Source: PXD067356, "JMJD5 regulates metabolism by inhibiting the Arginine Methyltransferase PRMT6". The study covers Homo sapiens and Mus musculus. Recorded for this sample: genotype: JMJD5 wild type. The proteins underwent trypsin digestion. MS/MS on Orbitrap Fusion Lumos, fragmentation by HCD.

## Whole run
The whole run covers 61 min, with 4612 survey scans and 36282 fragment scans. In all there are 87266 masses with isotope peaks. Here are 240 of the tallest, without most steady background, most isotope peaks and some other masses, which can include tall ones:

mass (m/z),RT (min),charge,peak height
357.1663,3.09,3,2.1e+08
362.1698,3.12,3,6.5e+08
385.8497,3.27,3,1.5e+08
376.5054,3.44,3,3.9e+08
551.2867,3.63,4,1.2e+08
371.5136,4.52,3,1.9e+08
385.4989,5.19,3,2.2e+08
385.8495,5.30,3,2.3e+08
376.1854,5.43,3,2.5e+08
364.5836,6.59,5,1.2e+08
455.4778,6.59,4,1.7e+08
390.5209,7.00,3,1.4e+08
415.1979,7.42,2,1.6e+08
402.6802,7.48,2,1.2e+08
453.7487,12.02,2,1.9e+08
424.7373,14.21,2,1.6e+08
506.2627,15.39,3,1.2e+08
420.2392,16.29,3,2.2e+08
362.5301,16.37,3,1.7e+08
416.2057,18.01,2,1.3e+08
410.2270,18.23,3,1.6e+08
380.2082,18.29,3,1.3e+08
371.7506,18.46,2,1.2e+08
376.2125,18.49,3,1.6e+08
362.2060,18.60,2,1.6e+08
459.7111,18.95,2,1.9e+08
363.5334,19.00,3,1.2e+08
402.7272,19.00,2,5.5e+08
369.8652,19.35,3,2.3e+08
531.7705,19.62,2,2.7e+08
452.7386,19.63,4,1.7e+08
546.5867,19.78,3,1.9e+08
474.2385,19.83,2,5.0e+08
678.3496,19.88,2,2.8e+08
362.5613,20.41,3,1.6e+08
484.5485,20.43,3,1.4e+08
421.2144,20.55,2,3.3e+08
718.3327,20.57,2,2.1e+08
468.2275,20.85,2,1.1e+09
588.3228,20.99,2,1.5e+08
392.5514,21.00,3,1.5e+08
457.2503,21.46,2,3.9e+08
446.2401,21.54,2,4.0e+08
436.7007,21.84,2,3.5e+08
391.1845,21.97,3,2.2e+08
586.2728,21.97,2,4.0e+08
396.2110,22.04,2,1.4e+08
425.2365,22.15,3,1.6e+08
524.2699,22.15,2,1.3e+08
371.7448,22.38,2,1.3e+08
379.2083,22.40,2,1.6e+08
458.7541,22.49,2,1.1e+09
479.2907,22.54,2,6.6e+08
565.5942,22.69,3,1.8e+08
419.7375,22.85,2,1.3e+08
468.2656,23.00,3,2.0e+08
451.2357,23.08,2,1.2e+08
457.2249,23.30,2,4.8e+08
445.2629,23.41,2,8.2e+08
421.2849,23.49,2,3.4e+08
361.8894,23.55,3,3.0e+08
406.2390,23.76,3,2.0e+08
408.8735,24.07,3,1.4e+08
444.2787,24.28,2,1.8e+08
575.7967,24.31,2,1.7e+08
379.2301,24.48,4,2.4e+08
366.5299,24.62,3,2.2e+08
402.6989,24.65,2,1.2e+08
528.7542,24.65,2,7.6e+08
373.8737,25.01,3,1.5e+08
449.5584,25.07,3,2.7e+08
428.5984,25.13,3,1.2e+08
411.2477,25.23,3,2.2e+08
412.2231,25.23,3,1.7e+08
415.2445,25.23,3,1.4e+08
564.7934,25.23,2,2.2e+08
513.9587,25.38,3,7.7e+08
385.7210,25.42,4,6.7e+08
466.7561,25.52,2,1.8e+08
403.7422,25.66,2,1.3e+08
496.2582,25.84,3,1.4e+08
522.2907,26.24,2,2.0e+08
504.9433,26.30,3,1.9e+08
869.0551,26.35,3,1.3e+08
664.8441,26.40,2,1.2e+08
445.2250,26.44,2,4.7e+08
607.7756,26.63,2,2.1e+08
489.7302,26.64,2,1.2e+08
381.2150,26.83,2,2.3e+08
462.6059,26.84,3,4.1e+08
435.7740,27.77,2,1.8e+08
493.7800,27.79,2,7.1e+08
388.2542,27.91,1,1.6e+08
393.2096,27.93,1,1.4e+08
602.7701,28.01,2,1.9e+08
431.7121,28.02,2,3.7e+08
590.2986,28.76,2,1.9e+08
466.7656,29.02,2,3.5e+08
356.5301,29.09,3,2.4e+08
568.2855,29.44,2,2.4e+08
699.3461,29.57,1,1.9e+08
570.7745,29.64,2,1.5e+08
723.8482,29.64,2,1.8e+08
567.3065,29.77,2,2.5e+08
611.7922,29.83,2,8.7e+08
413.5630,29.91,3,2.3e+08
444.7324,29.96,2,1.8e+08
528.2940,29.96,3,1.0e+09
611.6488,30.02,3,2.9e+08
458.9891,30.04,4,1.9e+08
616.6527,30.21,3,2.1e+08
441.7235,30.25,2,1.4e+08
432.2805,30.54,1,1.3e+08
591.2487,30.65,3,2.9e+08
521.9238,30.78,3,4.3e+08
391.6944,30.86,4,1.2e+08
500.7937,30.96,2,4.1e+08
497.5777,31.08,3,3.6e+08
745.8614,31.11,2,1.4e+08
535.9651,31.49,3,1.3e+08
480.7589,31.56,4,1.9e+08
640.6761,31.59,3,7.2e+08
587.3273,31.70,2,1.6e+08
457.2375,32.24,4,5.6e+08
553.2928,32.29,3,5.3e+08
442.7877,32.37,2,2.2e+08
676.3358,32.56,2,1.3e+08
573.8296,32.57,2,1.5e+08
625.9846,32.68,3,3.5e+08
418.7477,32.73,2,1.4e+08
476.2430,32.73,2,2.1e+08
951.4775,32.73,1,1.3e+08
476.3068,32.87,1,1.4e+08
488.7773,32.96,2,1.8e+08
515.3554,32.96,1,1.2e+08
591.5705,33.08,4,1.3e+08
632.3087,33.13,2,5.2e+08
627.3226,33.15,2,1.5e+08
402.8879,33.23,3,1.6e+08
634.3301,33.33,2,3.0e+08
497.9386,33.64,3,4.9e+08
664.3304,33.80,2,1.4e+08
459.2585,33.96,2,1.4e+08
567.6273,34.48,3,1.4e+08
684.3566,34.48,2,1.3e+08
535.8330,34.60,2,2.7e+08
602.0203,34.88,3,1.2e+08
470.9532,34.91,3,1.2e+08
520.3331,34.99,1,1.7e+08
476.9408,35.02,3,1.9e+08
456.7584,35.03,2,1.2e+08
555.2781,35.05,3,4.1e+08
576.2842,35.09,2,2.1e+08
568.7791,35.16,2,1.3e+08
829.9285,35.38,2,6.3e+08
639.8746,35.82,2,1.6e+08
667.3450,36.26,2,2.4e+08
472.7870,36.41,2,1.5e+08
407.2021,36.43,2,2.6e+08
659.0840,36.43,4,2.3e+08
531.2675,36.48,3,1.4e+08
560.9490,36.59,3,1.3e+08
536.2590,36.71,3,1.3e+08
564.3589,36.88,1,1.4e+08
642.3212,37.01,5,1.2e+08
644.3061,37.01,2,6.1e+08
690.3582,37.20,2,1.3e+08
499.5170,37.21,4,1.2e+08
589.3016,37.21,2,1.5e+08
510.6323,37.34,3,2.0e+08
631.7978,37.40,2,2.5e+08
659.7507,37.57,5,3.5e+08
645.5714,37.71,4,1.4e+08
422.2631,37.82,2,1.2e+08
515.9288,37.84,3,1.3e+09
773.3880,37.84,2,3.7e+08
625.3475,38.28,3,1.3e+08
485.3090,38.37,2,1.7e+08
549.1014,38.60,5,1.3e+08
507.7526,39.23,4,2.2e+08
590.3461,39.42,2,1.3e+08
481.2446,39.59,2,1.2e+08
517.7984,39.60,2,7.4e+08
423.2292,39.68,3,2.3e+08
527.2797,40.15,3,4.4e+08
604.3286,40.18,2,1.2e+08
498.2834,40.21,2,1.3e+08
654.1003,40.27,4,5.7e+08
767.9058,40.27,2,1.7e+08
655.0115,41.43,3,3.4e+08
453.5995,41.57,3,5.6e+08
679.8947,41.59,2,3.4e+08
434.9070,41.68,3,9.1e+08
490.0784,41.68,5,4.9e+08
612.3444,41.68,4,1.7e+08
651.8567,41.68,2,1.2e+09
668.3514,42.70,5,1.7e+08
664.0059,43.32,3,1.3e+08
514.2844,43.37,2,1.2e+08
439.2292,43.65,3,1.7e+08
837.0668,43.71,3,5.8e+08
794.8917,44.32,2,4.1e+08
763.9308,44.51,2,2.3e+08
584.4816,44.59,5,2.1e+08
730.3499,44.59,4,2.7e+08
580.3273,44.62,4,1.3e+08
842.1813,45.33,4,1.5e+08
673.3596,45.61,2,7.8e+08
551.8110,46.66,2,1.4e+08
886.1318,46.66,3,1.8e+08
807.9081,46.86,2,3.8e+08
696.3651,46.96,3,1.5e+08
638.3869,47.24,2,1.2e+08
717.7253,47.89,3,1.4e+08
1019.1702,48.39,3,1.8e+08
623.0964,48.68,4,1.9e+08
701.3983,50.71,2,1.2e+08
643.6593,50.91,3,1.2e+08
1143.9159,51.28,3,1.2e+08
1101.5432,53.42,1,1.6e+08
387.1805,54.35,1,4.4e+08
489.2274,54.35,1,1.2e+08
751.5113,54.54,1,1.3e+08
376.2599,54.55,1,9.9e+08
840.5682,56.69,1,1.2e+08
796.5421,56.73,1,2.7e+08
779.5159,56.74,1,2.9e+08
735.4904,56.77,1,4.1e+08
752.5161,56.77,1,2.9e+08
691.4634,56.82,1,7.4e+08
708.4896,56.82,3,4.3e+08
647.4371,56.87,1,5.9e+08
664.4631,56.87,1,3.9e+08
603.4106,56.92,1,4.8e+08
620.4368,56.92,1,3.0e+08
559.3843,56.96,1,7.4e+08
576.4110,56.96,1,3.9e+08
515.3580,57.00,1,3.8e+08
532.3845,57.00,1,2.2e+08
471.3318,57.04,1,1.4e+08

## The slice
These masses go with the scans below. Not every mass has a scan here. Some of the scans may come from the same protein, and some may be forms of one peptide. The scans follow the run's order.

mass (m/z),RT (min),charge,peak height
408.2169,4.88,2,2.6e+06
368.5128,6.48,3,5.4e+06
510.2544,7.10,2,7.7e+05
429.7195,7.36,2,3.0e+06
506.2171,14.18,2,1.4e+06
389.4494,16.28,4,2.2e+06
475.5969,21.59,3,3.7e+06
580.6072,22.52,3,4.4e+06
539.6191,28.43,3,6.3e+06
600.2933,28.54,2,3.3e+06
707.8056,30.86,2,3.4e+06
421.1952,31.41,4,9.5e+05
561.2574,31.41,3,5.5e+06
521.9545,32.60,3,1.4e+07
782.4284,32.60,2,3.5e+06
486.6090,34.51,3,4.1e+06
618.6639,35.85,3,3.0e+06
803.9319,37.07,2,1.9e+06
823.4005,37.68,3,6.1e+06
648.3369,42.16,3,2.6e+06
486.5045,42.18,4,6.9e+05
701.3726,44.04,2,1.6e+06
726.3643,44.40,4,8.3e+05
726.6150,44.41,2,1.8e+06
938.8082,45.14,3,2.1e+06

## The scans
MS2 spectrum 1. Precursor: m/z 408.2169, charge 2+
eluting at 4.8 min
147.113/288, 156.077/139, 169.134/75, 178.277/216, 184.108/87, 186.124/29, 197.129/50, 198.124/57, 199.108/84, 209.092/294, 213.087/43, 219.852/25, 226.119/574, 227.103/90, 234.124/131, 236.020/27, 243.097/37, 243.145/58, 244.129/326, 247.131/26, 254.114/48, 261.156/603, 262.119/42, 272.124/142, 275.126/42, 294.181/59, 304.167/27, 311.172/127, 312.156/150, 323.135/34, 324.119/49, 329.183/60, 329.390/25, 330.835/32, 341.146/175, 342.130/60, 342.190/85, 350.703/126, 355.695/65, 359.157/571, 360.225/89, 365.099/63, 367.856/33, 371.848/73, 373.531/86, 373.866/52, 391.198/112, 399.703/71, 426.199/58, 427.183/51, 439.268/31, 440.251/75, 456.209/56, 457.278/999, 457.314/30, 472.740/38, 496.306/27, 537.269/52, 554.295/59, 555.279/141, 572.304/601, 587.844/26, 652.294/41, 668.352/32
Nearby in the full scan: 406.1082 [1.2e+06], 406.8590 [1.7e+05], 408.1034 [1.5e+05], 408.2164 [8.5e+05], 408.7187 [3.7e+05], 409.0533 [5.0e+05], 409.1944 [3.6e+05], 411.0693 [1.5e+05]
Peak annotations: 147.113 = y1; 261.156 = y2; 360.225 = y3; 457.278 = y4; 572.304 = y5; 350.703 = y6(2+); 244.129 = b2; 359.157 = b3; 456.209 = b4; 555.279 = b5; 243.145 = y2-H2O; 439.268 = y4-H2O; 440.251 = y4-NH3; 554.295 = y5-H2O; 342.190 = y6-NH3(2+); 226.119 = b2-H2O; 227.103 = b2-NH3; 341.146 = b3-H2O; 342.130 = b3-NH3; 537.269 = b5-H2O; 652.294 = b6-NH3; 399.703 = p-NH3(2+); 169.134 = PV-CO internal; 197.129 = PV internal; 213.087 = DP internal; 311.172 = PVN internal; 312.156 = DPV internal; 426.199 = DPVN internal
Best hit: DKDPVNK
P(correct): 99%
Protein: Small ribosomal subunit protein eS25 (RPS25, P62851)

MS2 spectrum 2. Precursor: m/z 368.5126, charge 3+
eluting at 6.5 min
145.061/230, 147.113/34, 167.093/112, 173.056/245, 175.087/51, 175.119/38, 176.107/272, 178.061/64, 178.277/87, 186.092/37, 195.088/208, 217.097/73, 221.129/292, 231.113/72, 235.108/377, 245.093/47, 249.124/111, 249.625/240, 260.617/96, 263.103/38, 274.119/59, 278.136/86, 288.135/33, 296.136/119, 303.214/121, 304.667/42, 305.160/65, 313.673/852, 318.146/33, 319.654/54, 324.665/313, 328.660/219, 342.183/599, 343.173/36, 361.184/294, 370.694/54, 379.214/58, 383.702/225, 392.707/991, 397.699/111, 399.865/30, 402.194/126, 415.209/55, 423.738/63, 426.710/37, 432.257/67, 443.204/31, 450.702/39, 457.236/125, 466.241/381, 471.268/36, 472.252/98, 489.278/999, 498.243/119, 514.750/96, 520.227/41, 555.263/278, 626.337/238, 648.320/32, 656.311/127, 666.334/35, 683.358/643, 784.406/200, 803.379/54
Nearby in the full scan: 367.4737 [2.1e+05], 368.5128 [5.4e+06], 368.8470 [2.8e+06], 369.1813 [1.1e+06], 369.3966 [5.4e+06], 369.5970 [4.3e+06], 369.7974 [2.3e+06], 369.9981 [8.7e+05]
Peak annotations: 147.113 = y1; 303.214 = y2; 432.257 = y3; 489.278 = y4; 626.337 = y5; 313.673 = y5(2+); 683.358 = y6; 342.183 = y6(2+); 784.406 = y7; 392.707 = y7(2+); 466.241 = y8(2+); 173.056 = b2; 471.268 = y4-H2O; 472.252 = y4-NH3; 304.667 = y5-H2O(2+); 305.160 = y5-NH3(2+); 666.334 = y6-NH3; 383.702 = y7-H2O(2+); 457.236 = y8-H2O(2+); 514.750 = y9-H2O(2+); 145.061 = a2; 167.093 = GH-CO internal; 195.088 = GH internal; 221.129 = FT-CO internal; 231.113 = FT-H2O internal; 235.108 = DF-CO internal; 249.124 = FT internal; 263.103 = DF internal; 296.136 = TGH internal; 343.173 = GER internal; 443.204 = FTGH internal
Best hit: GDFTGHGERK
P(correct): 99%
Protein: Transcription factor 20 (TCF20, Q9UGU0)

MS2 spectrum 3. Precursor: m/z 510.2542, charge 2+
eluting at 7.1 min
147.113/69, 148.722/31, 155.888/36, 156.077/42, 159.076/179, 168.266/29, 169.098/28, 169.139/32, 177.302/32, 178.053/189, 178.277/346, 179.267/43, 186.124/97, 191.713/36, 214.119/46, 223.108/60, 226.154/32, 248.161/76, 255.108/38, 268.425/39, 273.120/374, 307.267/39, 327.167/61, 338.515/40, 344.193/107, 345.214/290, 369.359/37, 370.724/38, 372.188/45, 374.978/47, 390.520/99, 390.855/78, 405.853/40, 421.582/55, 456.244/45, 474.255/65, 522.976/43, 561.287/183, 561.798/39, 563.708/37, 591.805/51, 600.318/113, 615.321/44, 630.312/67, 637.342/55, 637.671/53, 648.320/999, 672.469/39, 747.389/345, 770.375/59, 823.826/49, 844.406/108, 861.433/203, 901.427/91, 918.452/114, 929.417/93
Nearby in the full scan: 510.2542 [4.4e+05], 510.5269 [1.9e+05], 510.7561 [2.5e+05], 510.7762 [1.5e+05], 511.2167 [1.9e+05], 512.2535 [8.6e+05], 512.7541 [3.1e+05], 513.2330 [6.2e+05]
Peak annotations: 147.113 = y1; 248.161 = y2; 345.214 = y3; 474.255 = y4; 561.287 = y5; 648.320 = y6; 747.389 = y7; 861.433 = y8; 918.452 = y9; 159.076 = b2; 273.120 = b3; 372.188 = b4; 456.244 = y4-H2O; 630.312 = y6-H2O; 844.406 = y8-NH3; 901.427 = y9-NH3; 255.108 = b3-H2O; 344.193 = a4; 186.124 = NV-CO internal; 214.119 = NV internal
Best hit: TGNVSSEPTK
P(correct): 99%
Protein: HMG box transcription factor BBX (BBX, Q8WY36)

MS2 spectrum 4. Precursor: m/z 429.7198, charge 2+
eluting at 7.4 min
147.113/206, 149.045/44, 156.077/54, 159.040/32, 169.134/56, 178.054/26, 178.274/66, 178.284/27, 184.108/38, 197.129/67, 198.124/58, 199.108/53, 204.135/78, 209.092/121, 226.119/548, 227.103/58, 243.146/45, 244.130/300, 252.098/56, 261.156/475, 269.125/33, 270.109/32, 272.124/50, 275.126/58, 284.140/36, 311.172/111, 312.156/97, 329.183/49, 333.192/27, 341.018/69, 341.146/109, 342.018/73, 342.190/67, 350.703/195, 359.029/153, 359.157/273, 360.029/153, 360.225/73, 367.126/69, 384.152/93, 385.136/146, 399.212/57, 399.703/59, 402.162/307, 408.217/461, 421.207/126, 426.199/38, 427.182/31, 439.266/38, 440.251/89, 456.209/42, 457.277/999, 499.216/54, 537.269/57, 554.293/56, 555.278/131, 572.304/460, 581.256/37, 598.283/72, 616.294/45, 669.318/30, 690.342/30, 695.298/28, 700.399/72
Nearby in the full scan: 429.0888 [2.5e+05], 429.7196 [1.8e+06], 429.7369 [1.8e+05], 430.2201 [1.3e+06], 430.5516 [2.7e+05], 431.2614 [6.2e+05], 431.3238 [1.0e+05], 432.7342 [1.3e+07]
Relative to scan 1, this peptide measures about 43.01 Da heavier. The peaks in common include that scan's y1, y2, y3, y4, y5 and y6(2+). Shifted by that mass: scan 1's b3 to 402.162, b4 to 499.216, b5 to 598.283.
Peak annotations: 147.113 = y1; 261.156 = y2; 360.225 = y3; 457.277 = y4; 572.304 = y5; 700.399 = y6; 350.703 = y6(2+); 159.040 = b1; 402.162 = b3; 499.216 = b4; 598.283 = b5; 243.146 = y2-H2O; 244.130 = y2-NH3; 439.266 = y4-H2O; 440.251 = y4-NH3; 554.293 = y5-H2O; 555.278 = y5-NH3; 342.190 = y6-NH3(2+); 269.125 = b2-H2O; 270.109 = b2-NH3; 384.152 = b3-H2O; 385.136 = b3-NH3; 581.256 = b5-NH3; 695.298 = b6-NH3; 421.207 = p-NH3(2+); 169.134 = PV-CO internal; 197.129 = PV internal; 311.172 = PVN internal; 312.156 = DPV internal; 426.199 = DPVN internal
Best hit: [Carbamyl]-DKDPVNK
P(correct): 90%
Protein: Small ribosomal subunit protein eS25 (RPS25, P62851)

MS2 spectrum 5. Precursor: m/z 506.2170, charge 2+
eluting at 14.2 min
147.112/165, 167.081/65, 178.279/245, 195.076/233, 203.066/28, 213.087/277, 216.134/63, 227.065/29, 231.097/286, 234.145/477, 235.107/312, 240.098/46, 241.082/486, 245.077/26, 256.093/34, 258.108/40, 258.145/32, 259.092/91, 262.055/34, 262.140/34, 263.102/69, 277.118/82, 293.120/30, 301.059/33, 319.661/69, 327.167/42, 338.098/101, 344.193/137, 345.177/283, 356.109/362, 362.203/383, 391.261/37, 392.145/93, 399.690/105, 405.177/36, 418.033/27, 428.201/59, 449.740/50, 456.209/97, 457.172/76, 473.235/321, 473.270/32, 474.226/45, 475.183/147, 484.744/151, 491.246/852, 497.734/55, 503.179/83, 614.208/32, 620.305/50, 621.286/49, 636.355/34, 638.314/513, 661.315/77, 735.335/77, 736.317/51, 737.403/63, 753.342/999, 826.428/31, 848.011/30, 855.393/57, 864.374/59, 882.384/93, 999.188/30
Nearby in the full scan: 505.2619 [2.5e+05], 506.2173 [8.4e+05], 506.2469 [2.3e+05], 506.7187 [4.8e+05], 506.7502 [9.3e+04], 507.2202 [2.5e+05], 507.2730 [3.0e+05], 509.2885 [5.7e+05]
Peak annotations: 147.112 = y1; 234.145 = y2; 362.203 = y3; 491.246 = y4; 638.314 = y5; 319.661 = y5(2+); 753.342 = y6; 882.384 = y7; 259.092 = b2; 216.134 = y2-H2O; 344.193 = y3-H2O; 345.177 = y3-NH3; 473.235 = y4-H2O; 620.305 = y5-H2O; 621.286 = y5-NH3; 735.335 = y6-H2O; 736.317 = y6-NH3; 864.374 = y7-H2O; 241.082 = b2-H2O; 356.109 = b3-H2O; 503.179 = b4-H2O; 231.097 = a2; 227.065 = ED-H2O internal; 235.107 = DF-CO internal; 240.098 = EQ-H2O internal; 245.077 = ED internal; 258.108 = EQ internal; 263.102 = DF internal; 277.118 = FE internal; 392.145 = EDF internal; 405.177 = FEQ internal
Best hit: EEDFEQSK
P(correct): 99%
Protein: Transcription factor 20 (TCF20, Q9UGU0)

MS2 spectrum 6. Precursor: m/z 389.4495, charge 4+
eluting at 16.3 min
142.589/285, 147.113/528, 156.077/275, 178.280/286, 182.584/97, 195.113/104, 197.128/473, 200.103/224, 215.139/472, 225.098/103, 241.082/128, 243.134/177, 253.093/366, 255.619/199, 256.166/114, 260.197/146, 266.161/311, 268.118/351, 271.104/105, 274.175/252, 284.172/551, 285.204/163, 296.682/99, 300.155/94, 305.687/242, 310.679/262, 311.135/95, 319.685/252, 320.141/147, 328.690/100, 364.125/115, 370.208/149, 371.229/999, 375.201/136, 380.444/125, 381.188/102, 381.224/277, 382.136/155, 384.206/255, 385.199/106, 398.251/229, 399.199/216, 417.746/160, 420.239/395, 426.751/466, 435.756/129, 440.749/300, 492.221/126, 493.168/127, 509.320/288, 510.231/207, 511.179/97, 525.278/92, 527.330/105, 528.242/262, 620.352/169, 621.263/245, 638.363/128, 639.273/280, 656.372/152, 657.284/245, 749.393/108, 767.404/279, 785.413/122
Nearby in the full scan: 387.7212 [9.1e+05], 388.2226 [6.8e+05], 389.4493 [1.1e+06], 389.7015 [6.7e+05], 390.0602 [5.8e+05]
Peak annotations: 147.113 = y1; 284.172 = y2; 142.589 = y2(2+); 399.199 = y3; 200.103 = y3(2+); 528.242 = y4; 657.284 = y5; 243.134 = b2; 527.330 = b4; 656.372 = b5; 328.690 = b5(2+); 785.413 = b6; 266.161 = y2-H2O; 381.188 = y3-H2O; 510.231 = y4-H2O; 255.619 = y4-H2O(2+); 639.273 = y5-H2O; 320.141 = y5-H2O(2+); 381.224 = b3-H2O; 509.320 = b4-H2O; 638.363 = b5-H2O; 319.685 = b5-H2O(2+); 767.404 = b6-H2O; 384.206 = b6-H2O(2+); 440.749 = b7-H2O(2+); 215.139 = a2; 225.098 = DH-CO internal; 253.093 = DH internal; 285.204 = RK internal; 364.125 = EDH-H2O internal; 382.136 = EDH internal; 511.179 = EEDH internal
Best hit: EIRKEELEEDHK
P(correct): 99%
Protein: HMG box transcription factor BBX (BBX, Q8WY36)

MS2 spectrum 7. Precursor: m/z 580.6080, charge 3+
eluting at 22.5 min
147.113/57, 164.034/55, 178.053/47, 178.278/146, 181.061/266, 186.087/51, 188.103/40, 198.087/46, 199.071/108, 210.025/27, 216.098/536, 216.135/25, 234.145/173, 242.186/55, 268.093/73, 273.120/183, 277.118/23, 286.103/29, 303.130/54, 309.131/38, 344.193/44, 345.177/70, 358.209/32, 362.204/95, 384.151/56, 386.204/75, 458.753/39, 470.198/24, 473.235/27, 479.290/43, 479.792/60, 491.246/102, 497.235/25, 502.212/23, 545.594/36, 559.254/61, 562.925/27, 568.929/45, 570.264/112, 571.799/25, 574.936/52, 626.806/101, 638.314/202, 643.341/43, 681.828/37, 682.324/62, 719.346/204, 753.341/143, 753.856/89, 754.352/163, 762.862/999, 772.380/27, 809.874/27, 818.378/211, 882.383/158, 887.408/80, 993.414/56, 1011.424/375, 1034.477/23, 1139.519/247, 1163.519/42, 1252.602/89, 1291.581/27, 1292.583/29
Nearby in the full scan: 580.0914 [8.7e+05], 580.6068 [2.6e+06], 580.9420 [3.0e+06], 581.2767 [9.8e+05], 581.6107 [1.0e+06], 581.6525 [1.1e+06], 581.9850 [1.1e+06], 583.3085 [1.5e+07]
Relative to scan 5, this peptide measures about 728.38 Da heavier. The peaks in common include that scan's y1, y2, y3, y4, y5, y6 and y7.
Peak annotations: 147.113 = y1; 234.145 = y2; 362.204 = y3; 491.246 = y4; 638.314 = y5; 753.341 = y6; 882.383 = y7; 1011.424 = y8; 1139.519 = y9; 570.264 = y9(2+); 1252.602 = y10; 626.806 = y10(2+); 719.346 = y12(2+); 762.862 = y13(2+); 216.098 = b2; 303.130 = b3; 216.135 = y2-H2O; 344.193 = y3-H2O; 345.177 = y3-NH3; 473.235 = y4-H2O; 993.414 = y8-H2O; 681.828 = y11-H2O(2+); 682.324 = y11-NH3(2+); 753.856 = y13-H2O(2+); 754.352 = y13-NH3(2+); 818.378 = y14-NH3(2+); 198.087 = b2-H2O; 199.071 = b2-NH3; 286.103 = b3-NH3; 470.198 = b5-H2O; 188.103 = a2; 574.936 = p-NH3(3+); 186.087 = GQ internal; 242.186 = IK internal; 273.120 = QSG internal; 277.118 = FE internal; 386.204 = SGQI internal; 502.212 = KEED internal
Best hit: SQSGQIKEEDFEQSK
P(correct): 99%
Protein: Transcription factor 20 (TCF20, Q9UGU0)

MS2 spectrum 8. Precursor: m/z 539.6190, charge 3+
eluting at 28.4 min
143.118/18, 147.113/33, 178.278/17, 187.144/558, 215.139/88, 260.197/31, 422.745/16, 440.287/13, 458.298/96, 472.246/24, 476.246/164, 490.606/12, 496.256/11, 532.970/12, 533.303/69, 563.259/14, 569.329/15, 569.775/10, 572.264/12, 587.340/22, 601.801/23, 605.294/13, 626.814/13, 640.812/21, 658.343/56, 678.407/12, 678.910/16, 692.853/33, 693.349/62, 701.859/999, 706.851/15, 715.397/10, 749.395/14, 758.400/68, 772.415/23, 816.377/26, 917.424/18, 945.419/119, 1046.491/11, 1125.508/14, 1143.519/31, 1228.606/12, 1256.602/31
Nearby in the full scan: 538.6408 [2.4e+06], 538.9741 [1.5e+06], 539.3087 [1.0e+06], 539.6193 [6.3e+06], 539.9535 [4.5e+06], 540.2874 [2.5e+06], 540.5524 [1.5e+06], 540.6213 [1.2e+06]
Peak annotations: 147.113 = y1; 260.197 = y2; 458.298 = y4; 587.340 = y5; 715.397 = y6; 772.415 = y7; 1046.491 = y9; 601.801 = y10(2+); 658.343 = y11(2+); 701.859 = y12(2+); 758.400 = y13(2+); 215.139 = b2; 1256.602 = b11; 440.287 = y4-H2O; 569.329 = y5-H2O; 692.853 = y12-H2O(2+); 693.349 = y12-NH3(2+); 749.395 = y13-H2O(2+); 187.144 = a2; 1228.606 = a11
Best hit: TLSLRNC[Carbamidomethyl]GQEPTLK
P(correct): 99%
Protein: SKA complex subunit 1 (SKA1, Q96BD8)

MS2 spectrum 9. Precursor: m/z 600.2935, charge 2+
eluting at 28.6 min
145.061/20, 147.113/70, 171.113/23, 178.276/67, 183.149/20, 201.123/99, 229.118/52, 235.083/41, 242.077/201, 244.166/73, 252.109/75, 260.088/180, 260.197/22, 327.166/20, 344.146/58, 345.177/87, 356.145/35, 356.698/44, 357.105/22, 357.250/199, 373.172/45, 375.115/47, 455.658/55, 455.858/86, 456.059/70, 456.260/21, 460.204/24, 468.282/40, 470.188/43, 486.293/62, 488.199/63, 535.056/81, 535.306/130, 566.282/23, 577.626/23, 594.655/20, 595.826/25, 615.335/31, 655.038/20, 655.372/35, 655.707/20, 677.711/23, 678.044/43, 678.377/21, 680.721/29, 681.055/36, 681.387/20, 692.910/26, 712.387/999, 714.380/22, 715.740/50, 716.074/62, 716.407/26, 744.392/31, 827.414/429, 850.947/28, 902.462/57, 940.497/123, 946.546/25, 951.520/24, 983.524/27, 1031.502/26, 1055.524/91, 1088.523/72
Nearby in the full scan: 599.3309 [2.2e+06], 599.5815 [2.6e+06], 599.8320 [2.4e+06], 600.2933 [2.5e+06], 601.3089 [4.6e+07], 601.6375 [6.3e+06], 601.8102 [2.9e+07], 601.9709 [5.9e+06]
Peak annotations: 147.113 = y1; 260.197 = y2; 357.250 = y3; 486.293 = y4; 615.335 = y5; 712.387 = y6; 356.698 = y6(2+); 827.414 = y7; 940.497 = y8; 1055.524 = y9; 145.061 = b2; 260.088 = b3; 373.172 = b4; 488.199 = b5; 468.282 = y4-H2O; 242.077 = b3-H2O; 470.188 = b5-H2O; 345.177 = a4; 460.204 = a5; 201.123 = DL-CO internal; 229.118 = DL internal; 344.146 = DLD internal; 356.145 = PEE internal; 566.282 = PEEPI internal
Best hit: GSDLDPEEPIK
P(correct): 99%
Protein: SKA complex subunit 1 (SKA1, Q96BD8)

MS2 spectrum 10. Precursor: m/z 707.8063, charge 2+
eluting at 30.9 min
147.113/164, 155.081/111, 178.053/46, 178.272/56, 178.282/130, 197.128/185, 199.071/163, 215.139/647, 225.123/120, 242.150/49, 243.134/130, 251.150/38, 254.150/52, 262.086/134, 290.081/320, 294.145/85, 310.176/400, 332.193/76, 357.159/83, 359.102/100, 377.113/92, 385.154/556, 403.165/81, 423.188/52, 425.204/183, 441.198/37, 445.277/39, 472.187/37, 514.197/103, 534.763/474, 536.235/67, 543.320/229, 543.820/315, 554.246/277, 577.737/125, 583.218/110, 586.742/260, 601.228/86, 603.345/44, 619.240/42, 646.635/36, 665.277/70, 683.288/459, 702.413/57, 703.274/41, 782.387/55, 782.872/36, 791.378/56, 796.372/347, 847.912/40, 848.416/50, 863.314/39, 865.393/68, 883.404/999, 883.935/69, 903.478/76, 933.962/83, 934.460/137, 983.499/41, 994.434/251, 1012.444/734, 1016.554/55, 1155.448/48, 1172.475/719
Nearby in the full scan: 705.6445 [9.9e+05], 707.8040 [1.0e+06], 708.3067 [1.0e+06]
Peak annotations: 147.113 = y1; 310.176 = y2; 425.204 = y3; 554.246 = y4; 683.288 = y5; 796.372 = y6; 883.404 = y7; 1012.444 = y8; 1172.475 = y9; 586.742 = y9(2+); 243.134 = b2; 403.165 = b3; 619.240 = b5; 536.235 = y4-H2O; 665.277 = y5-H2O; 865.393 = y7-H2O; 994.434 = y8-H2O; 1155.448 = y9-NH3; 577.737 = y9-H2O(2+); 225.123 = b2-H2O; 385.154 = b3-H2O; 514.197 = b4-H2O; 601.228 = b5-H2O; 215.139 = a2; 262.086 = C[Carbamidomethyl]E-CO internal; 290.081 = C[Carbamidomethyl]E internal; 359.102 = C[Carbamidomethyl]ES-H2O internal; 377.113 = C[Carbamidomethyl]ES internal
Best hit: ELC[Carbamidomethyl]ESLEEDYK
P(correct): 99%
Protein: SKA complex subunit 1 (SKA1, Q96BD8)

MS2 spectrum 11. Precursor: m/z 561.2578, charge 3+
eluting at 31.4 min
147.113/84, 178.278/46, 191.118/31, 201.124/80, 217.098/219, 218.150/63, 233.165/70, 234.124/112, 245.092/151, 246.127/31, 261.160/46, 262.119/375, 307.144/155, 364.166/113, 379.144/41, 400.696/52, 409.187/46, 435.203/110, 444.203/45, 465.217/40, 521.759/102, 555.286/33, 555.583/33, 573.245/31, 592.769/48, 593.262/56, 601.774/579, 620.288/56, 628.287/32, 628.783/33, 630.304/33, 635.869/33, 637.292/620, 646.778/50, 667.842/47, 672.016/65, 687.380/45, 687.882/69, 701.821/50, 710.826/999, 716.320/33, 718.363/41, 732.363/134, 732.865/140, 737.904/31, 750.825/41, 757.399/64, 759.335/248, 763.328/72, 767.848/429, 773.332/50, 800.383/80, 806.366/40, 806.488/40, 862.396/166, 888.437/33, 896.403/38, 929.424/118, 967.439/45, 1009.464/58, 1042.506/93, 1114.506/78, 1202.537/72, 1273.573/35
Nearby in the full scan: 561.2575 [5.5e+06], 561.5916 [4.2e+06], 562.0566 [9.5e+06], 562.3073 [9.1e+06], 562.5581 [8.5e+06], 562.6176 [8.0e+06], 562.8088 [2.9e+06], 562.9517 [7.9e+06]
Peak annotations: 147.113 = y1; 307.144 = y2; 444.203 = y3; 573.245 = y4; 800.383 = y6; 400.696 = y6(2+); 929.424 = y7; 465.217 = y7(2+); 1042.506 = y8; 521.759 = y8(2+); 1202.537 = y9; 601.774 = y9(2+); 1273.573 = y10; 637.292 = y10(2+); 710.826 = y11(2+); 767.848 = y12(2+); 262.119 = b2; 409.187 = b3; 592.769 = y9-H2O(2+); 593.262 = y9-NH3(2+); 628.287 = y10-H2O(2+); 628.783 = y10-NH3(2+); 701.821 = y11-H2O(2+); 245.092 = b2-NH3; 234.124 = a2; 555.583 = p-NH3(3+); 379.144 = FAC[Carbamidomethyl] internal
Best hit: FNFAC[Carbamidomethyl]LEAREHC[Carbamidomethyl]K
P(correct): 99%
Protein: Malonyl-CoA-acyl carrier protein transacylase, mitochondrial (MCAT, Q8IVS2)

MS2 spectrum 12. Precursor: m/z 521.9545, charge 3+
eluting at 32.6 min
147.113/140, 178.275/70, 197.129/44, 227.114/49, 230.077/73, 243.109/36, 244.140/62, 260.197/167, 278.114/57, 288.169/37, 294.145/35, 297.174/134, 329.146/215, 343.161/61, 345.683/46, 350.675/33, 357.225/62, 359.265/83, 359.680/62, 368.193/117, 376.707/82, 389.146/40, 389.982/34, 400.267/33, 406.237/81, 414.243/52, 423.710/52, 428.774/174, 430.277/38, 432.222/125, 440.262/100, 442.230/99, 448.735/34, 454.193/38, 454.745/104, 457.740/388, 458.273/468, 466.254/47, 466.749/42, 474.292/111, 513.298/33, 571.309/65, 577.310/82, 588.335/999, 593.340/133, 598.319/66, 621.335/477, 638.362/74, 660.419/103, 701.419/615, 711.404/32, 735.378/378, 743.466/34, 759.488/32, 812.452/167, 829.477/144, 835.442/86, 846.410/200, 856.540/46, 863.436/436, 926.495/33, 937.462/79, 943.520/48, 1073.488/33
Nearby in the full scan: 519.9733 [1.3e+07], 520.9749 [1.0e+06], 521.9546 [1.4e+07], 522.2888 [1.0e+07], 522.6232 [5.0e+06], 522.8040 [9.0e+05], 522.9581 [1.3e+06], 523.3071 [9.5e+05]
Peak annotations: 147.113 = y1; 260.197 = y2; 359.265 = y3; 474.292 = y4; 588.335 = y5; 701.419 = y6; 829.477 = y7; 943.520 = y8; 244.140 = b2; 357.225 = b3; 458.273 = b4; 621.335 = b5; 735.378 = b6; 368.193 = b6(2+); 863.436 = b7; 432.222 = b7(2+); 571.309 = y5-NH3; 812.452 = y7-NH3; 406.237 = y7-H2O(2+); 926.495 = y8-NH3; 227.114 = b2-NH3; 440.262 = b4-H2O; 359.680 = b6-NH3(2+); 846.410 = b7-NH3; 423.710 = b7-NH3(2+); 430.277 = a4; 593.340 = a5; 835.442 = a7; 230.077 = ND internal; 243.109 = NQ internal; 278.114 = YN internal; 329.146 = NDV internal; 343.161 = IND internal; 442.230 = INDV internal
Best hit: SRLTYNQINDVIK
P(correct): 99%
Protein: SKA complex subunit 1 (SKA1, Q96BD8)

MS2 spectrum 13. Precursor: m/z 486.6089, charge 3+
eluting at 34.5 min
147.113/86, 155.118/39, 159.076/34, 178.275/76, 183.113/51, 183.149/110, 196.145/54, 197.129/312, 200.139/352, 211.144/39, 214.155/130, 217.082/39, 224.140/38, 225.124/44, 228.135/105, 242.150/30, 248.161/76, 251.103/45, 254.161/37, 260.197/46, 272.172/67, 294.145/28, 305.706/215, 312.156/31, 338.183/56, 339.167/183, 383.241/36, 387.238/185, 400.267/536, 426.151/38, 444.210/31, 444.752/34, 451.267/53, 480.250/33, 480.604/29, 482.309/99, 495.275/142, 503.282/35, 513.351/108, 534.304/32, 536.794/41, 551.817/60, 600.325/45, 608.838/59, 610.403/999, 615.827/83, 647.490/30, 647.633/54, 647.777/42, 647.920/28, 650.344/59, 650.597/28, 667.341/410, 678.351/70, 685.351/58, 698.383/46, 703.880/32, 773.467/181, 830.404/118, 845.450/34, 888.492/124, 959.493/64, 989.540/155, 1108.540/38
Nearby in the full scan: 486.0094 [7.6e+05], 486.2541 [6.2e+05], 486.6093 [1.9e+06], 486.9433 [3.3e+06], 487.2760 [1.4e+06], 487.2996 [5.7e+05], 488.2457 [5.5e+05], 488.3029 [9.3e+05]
Peak annotations: 147.113 = y1; 400.267 = y3; 513.351 = y4; 610.403 = y5; 305.706 = y5(2+); 773.467 = y6; 387.238 = y6(2+); 888.492 = y7; 444.752 = y7(2+); 989.540 = y8; 495.275 = y8(2+); 551.817 = y9(2+); 608.838 = y10(2+); 242.150 = b2; 685.351 = b6; 383.241 = y3-NH3; 600.325 = y10-NH3(2+); 224.140 = b2-H2O; 225.124 = b2-NH3; 338.183 = b3-H2O; 339.167 = b3-NH3; 451.267 = b4-H2O; 667.341 = b6-H2O; 830.404 = b7-H2O; 214.155 = a2; 480.604 = p-H2O(3+); 183.149 = PI-CO internal; 200.139 = IN-CO internal; 211.144 = PI internal; 217.082 = TD internal; 228.135 = IN internal; 254.161 = PR internal; 444.210 = NLTD internal
Best hit: QINLTDYPIPRK
P(correct): 99%
Protein: Transcription factor 20 (TCF20, Q9UGU0)

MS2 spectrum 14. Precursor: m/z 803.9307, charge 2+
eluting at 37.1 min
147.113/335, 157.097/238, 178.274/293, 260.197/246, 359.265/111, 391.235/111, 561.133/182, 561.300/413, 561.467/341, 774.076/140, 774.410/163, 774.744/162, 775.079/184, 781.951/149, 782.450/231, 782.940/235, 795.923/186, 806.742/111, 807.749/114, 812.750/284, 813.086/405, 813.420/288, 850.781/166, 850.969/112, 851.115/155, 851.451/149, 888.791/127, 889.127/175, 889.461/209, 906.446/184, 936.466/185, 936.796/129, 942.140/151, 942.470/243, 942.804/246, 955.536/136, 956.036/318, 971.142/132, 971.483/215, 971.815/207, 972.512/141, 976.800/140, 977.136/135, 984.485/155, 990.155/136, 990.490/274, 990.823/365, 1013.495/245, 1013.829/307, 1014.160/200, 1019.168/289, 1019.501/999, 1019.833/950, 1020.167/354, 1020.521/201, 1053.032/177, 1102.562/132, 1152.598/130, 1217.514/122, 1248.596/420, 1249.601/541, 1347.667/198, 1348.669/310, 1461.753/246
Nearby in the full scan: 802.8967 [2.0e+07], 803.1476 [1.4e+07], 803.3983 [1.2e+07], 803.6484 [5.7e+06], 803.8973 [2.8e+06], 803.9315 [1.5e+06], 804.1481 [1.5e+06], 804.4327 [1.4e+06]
Peak annotations: no ion series assigned
Best hit: not identified

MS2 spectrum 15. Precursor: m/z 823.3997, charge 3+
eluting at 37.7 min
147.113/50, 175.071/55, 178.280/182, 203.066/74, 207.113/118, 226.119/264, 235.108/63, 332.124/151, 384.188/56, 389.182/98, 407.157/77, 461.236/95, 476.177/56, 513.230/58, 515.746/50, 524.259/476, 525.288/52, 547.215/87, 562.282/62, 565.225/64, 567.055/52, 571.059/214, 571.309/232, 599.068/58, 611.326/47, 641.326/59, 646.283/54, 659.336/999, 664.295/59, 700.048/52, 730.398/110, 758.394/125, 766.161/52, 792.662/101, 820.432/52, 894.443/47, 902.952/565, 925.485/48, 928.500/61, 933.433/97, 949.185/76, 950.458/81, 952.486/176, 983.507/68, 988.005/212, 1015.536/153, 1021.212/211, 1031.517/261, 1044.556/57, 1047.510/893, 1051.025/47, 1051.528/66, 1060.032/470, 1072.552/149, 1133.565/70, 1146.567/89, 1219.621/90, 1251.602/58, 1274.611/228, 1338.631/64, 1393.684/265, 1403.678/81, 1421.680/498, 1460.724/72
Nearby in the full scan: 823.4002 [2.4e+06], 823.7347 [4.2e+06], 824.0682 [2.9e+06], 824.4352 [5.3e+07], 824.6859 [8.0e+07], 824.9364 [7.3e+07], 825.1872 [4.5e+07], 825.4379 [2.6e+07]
Peak annotations: 147.113 = y1; 461.236 = y4; 562.282 = y5; 659.336 = y6; 950.458 = y8; 1047.510 = y9; 524.259 = y9(2+); 1251.602 = y11; 1338.631 = y12; 902.952 = y16(2+); 952.486 = y17(2+); 988.005 = y18(2+); 1031.517 = y19(2+); 1060.032 = y20(2+); 1133.565 = y21(2+); 203.066 = b2; 407.157 = b4; 565.225 = b6; 664.295 = b7; 1274.611 = b13; 1421.680 = b14; 641.326 = y6-H2O; 933.433 = y8-NH3; 515.746 = y9-NH3(2+); 894.443 = y16-NH3(2+); 1051.025 = y20-H2O(2+); 1051.528 = y20-NH3(2+); 332.124 = b3-H2O; 476.177 = b5-H2O; 547.215 = b6-H2O; 646.283 = b7-H2O; 1403.678 = b14-H2O; 175.071 = a2; 1393.684 = a14; 207.113 = SF-CO internal; 226.119 = PQ internal; 235.108 = SF internal; 384.188 = PTGQ internal; 389.182 = PQY internal; 513.230 = PTGQE internal; 611.326 = PRNVSG internal
Best hit: DSFGSAVPRNVSGFPQYPTGQEK
P(correct): 99%
Protein: Transcription factor 20 (TCF20, Q9UGU0)

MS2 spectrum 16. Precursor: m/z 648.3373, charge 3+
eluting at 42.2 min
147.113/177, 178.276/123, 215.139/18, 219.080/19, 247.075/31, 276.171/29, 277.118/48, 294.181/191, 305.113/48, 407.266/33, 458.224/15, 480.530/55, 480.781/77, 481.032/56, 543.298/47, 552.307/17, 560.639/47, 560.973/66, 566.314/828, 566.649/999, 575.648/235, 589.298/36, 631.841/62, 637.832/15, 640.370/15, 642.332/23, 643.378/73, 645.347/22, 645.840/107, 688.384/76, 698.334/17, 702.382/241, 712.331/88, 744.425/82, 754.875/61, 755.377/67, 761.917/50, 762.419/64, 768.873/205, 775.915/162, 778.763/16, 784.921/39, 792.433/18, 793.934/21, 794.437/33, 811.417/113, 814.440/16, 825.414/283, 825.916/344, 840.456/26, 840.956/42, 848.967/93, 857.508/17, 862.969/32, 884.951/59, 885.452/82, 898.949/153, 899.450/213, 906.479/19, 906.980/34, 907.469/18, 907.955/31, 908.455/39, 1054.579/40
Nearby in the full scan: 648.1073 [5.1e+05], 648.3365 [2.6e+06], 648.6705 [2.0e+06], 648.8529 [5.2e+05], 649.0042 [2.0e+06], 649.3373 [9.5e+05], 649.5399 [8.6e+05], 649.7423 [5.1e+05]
Peak annotations: 147.113 = y1; 294.181 = y2; 407.266 = y3; 848.967 = y15(2+); 566.314 = y15(3+); 906.479 = y16(2+); 247.075 = b2; 712.331 = b13(2+); 768.873 = b14(2+); 825.414 = b15(2+); 898.949 = b16(2+); 276.171 = y2-H2O; 840.456 = y15-NH3(2+); 219.080 = a2; 642.332 = p-H2O(3+); 566.649 = y15(3+) 13C; 825.916 = b15(2+) 13C; 840.956 = y15-NH3(2+) 13C; 899.450 = b16(2+) 13C; 906.980 = y16(2+) 13C
Best hit: MDPNTGRSRGFGFILFK
P(correct): 90%
Protein: Heterogeneous nuclear ribonucleoprotein A/B (HNRNPAB, Q99729)

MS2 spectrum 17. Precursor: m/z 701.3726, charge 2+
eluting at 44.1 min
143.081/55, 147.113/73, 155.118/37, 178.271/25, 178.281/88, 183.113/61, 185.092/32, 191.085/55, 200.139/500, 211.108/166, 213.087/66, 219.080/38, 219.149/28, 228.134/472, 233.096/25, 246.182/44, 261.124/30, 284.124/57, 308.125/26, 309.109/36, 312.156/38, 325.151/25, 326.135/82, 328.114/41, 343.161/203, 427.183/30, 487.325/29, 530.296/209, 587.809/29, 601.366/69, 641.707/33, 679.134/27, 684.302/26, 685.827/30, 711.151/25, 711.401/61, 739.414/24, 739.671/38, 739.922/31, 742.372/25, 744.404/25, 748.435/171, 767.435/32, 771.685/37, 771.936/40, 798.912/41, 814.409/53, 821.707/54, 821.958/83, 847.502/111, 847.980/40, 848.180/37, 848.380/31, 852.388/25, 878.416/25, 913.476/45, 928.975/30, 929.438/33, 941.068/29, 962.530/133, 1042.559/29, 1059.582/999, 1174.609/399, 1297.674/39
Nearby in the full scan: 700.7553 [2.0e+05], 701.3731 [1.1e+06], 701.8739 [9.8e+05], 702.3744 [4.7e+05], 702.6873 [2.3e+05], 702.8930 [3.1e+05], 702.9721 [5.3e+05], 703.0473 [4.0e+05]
Peak annotations: 147.113 = y1; 246.182 = y2; 487.325 = y4; 601.366 = y5; 748.435 = y6; 847.502 = y7; 962.530 = y8; 1059.582 = y9; 530.296 = y9(2+); 1174.609 = y10; 587.809 = y10(2+); 228.134 = b2; 343.161 = b3; 1042.559 = y9-NH3; 211.108 = b2-NH3; 325.151 = b3-H2O; 326.135 = b3-NH3; 200.139 = a2; 185.092 = DP-CO internal; 213.087 = DP internal; 312.156 = PDV internal; 328.114 = DPD internal; 427.183 = DPDV internal
Best hit: NLDPDVFNQIVK
P(correct): 99%
Protein: RNA polymerase II-associated protein 3 (RPAP3, Q9H6T3)

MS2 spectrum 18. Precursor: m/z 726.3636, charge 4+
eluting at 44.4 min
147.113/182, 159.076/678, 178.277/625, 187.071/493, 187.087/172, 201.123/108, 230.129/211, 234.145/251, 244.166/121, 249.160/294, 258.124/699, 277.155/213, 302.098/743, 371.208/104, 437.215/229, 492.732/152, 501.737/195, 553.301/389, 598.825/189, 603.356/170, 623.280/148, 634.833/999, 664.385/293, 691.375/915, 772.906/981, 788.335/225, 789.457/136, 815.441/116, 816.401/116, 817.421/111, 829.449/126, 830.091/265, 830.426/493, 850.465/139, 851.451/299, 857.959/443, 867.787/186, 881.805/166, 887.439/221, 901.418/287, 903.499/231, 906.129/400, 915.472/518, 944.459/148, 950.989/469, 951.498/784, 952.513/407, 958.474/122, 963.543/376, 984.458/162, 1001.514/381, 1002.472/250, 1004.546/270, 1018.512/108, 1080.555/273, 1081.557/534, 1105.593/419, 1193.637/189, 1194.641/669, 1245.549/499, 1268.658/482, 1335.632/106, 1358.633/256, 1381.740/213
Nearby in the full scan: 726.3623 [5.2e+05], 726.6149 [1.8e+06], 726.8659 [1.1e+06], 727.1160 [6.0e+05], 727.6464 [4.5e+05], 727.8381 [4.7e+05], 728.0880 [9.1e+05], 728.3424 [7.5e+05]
Peak annotations: 147.113 = y1; 234.145 = y2; 603.356 = y6; 789.457 = y8; 903.499 = y9; 1004.546 = y10; 1105.593 = y11; 553.301 = y11(2+); 1268.658 = y12; 634.833 = y12(2+); 1381.740 = y13; 691.375 = y13(2+); 772.906 = y14(2+); 829.449 = y15(2+); 857.959 = y16(2+); 915.472 = y17(2+); 950.989 = y18(2+); 1001.514 = y19(2+); 830.091 = y23(3+); 867.787 = y24(3+); 906.129 = y25(3+); 187.071 = b2; 302.098 = b3; 788.335 = b7; 901.418 = b8; 1002.472 = b9; 501.737 = b9(2+); 1245.549 = b12; 623.280 = b12(2+); 1358.633 = b13; 984.458 = b9-H2O; 492.732 = b9-H2O(2+); 159.076 = a2; 249.160 = LY-CO internal; 277.155 = LY internal; 830.426 = y23(3+) 13C; 951.498 = y18(2+) 13C
Best hit: DADLGRC[Carbamidomethyl]LTADGLYLYTTNSVGRGVSK
P(correct): 99%
Protein: Isoform 5 of Probable E3 ubiquitin-protein ligase HECTD4 (HECTD4, Q9Y4D8-5)
Probably mixed in: AWLETSEGFAVIK, 2+, precursor 725.88. Ions: 258.124 = b2; 371.208 = b3; 850.465 = y8; 1080.555 = y10; 1193.637 = y11

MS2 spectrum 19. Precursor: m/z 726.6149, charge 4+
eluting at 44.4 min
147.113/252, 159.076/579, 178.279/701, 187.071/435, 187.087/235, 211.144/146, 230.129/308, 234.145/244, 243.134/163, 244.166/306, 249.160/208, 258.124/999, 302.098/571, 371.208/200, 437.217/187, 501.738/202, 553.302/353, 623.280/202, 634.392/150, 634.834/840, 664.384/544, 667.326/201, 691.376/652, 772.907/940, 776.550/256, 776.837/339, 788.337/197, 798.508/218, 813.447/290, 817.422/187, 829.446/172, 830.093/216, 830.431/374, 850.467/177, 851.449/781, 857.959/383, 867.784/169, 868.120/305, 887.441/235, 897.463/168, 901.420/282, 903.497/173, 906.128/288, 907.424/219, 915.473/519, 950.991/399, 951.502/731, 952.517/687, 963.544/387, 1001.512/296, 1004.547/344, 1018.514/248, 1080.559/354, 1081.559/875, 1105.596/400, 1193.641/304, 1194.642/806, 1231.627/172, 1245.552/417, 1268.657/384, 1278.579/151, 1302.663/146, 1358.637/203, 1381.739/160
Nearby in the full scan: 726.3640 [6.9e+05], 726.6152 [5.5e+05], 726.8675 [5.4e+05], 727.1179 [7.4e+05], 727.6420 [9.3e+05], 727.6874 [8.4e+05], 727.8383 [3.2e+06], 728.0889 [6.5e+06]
Peak annotations: 147.113 = y1; 234.145 = y2; 903.497 = y9; 1004.547 = y10; 1105.596 = y11; 553.302 = y11(2+); 1268.657 = y12; 634.834 = y12(2+); 1381.739 = y13; 691.376 = y13(2+); 772.907 = y14(2+); 829.446 = y15(2+); 857.959 = y16(2+); 915.473 = y17(2+); 950.991 = y18(2+); 1001.512 = y19(2+); 830.093 = y23(3+); 867.784 = y24(3+); 906.128 = y25(3+); 187.071 = b2; 302.098 = b3; 788.337 = b7; 901.420 = b8; 501.738 = b9(2+); 1245.552 = b12; 623.280 = b12(2+); 1358.637 = b13; 159.076 = a2; 830.431 = y23(3+) 13C; 868.120 = y24(3+) 13C
Best hit: DADLGRC[Carbamidomethyl]LTADGLYLYTTNSVGRGVSK as its M+1 isotope
P(correct): 99%
Protein: Isoform 5 of Probable E3 ubiquitin-protein ligase HECTD4 (HECTD4, Q9Y4D8-5)

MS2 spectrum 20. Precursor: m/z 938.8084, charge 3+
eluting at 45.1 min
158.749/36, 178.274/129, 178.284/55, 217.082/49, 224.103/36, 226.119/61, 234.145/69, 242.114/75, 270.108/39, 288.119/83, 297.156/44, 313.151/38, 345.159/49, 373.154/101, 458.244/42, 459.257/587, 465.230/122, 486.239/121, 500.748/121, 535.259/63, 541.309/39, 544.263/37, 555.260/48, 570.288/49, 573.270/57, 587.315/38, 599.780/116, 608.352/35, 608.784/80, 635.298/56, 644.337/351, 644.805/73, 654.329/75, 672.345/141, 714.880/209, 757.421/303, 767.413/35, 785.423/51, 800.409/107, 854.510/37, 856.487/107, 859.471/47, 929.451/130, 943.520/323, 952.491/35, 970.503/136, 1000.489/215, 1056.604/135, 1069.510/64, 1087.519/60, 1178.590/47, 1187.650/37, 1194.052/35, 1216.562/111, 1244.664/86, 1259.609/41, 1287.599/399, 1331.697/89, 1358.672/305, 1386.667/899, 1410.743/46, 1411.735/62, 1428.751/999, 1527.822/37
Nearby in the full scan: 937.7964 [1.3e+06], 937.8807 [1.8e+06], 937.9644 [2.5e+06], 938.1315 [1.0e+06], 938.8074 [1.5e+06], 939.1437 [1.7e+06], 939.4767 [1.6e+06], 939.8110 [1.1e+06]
Peak annotations: 234.145 = y2; 459.257 = y4; 587.315 = y5; 644.337 = y6; 757.421 = y7; 856.487 = y8; 943.520 = y9; 1056.604 = y10; 1187.650 = y11; 1244.664 = y12; 1331.697 = y13; 1428.751 = y14; 714.880 = y14(2+); 1527.822 = y15; 541.309 = b5; 672.345 = b6; 800.409 = b7; 929.451 = b8; 465.230 = b8(2+); 1000.489 = b9; 500.748 = b9(2+); 1087.519 = b10; 544.263 = b10(2+); 1216.562 = b11; 608.784 = b11(2+); 1287.599 = b12; 1386.667 = b13; 1178.590 = b23(2+); 570.288 = y5-NH3; 1410.743 = y14-H2O; 1411.735 = y14-NH3; 1069.510 = b10-H2O; 535.259 = b10-H2O(2+); 599.780 = b11-H2O(2+); 635.298 = b12-H2O(2+); 1259.609 = a12; 1358.672 = a13; 217.082 = SE internal; 224.103 = PSG-H2O internal; 226.119 = QP internal; 242.114 = PSG internal; 270.108 = EAS-H2O internal; 288.119 = EAS internal; 313.151 = PQS internal; 373.154 = PSGM internal; 486.239 = PSGML internal; 573.270 = PSGMLS internal
Best hit: IRAEAMQEASEAVPSGMLSVLGQPQSK
P(correct): 99%
Protein: Malonyl-CoA-acyl carrier protein transacylase, mitochondrial (MCAT, Q8IVS2)

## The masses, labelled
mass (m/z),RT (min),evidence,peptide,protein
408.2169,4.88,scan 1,DKDPVNK,RPS25
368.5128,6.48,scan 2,GDFTGHGERK,TCF20
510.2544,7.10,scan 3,TGNVSSEPTK,BBX
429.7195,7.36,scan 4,[Carbamyl]-DKDPVNK,RPS25
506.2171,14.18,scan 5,EEDFEQSK,TCF20
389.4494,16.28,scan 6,EIRKEELEEDHK,BBX
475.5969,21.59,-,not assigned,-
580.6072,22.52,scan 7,SQSGQIKEEDFEQSK,TCF20
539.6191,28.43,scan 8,TLSLRNC[Carbamidomethyl]GQEPTLK,SKA1
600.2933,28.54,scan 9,GSDLDPEEPIK,SKA1
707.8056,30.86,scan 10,ELC[Carbamidomethyl]ESLEEDYK,SKA1
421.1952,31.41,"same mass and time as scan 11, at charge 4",FNFAC[Carbamidomethyl]LEAREHC[Carbamidomethyl]K,MCAT
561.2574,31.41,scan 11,FNFAC[Carbamidomethyl]LEAREHC[Carbamidomethyl]K,MCAT
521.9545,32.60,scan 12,SRLTYNQINDVIK,SKA1
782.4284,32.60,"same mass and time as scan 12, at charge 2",SRLTYNQINDVIK,SKA1
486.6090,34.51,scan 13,QINLTDYPIPRK,TCF20
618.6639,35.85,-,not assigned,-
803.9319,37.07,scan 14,not assigned,-
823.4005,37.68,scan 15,DSFGSAVPRNVSGFPQYPTGQEK,TCF20
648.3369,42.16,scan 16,MDPNTGRSRGFGFILFK,HNRNPAB
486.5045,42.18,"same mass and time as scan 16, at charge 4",MDPNTGRSRGFGFILFK,HNRNPAB
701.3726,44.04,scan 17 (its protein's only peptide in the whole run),NLDPDVFNQIVK,RPAP3 (rests on one peptide)
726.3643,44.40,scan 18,DADLGRC[Carbamidomethyl]LTADGLYLYTTNSVGRGVSK,HECTD4
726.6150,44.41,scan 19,DADLGRC[Carbamidomethyl]LTADGLYLYTTNSVGRGVSK as its M+1 isotope,HECTD4
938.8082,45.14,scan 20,IRAEAMQEASEAVPSGMLSVLGQPQSK,MCAT

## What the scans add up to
- Scans 2, 5, 7, 13 and 15: 5 peptides of Transcription factor 20 (TCF20, Q9UGU0). These scans cover residues 711-743, 833-844 and 923-937 of its 1960 residues.
- Scans 3 and 6: 2 peptides of HMG box transcription factor BBX (BBX, Q8WY36). These scans cover residues 391-402 and 722-731 of its 941 residues.
- Scans 8, 9, 10 and 12: 4 peptides of SKA complex subunit 1 (SKA1, Q96BD8). These scans cover residues 23-36, 72-82, 107-117 and 154-166 of its 255 residues.
- Scans 11 and 20: 2 peptides of Malonyl-CoA-acyl carrier protein transacylase, mitochondrial (MCAT, Q8IVS2). These scans cover residues 177-216 of its 390 residues.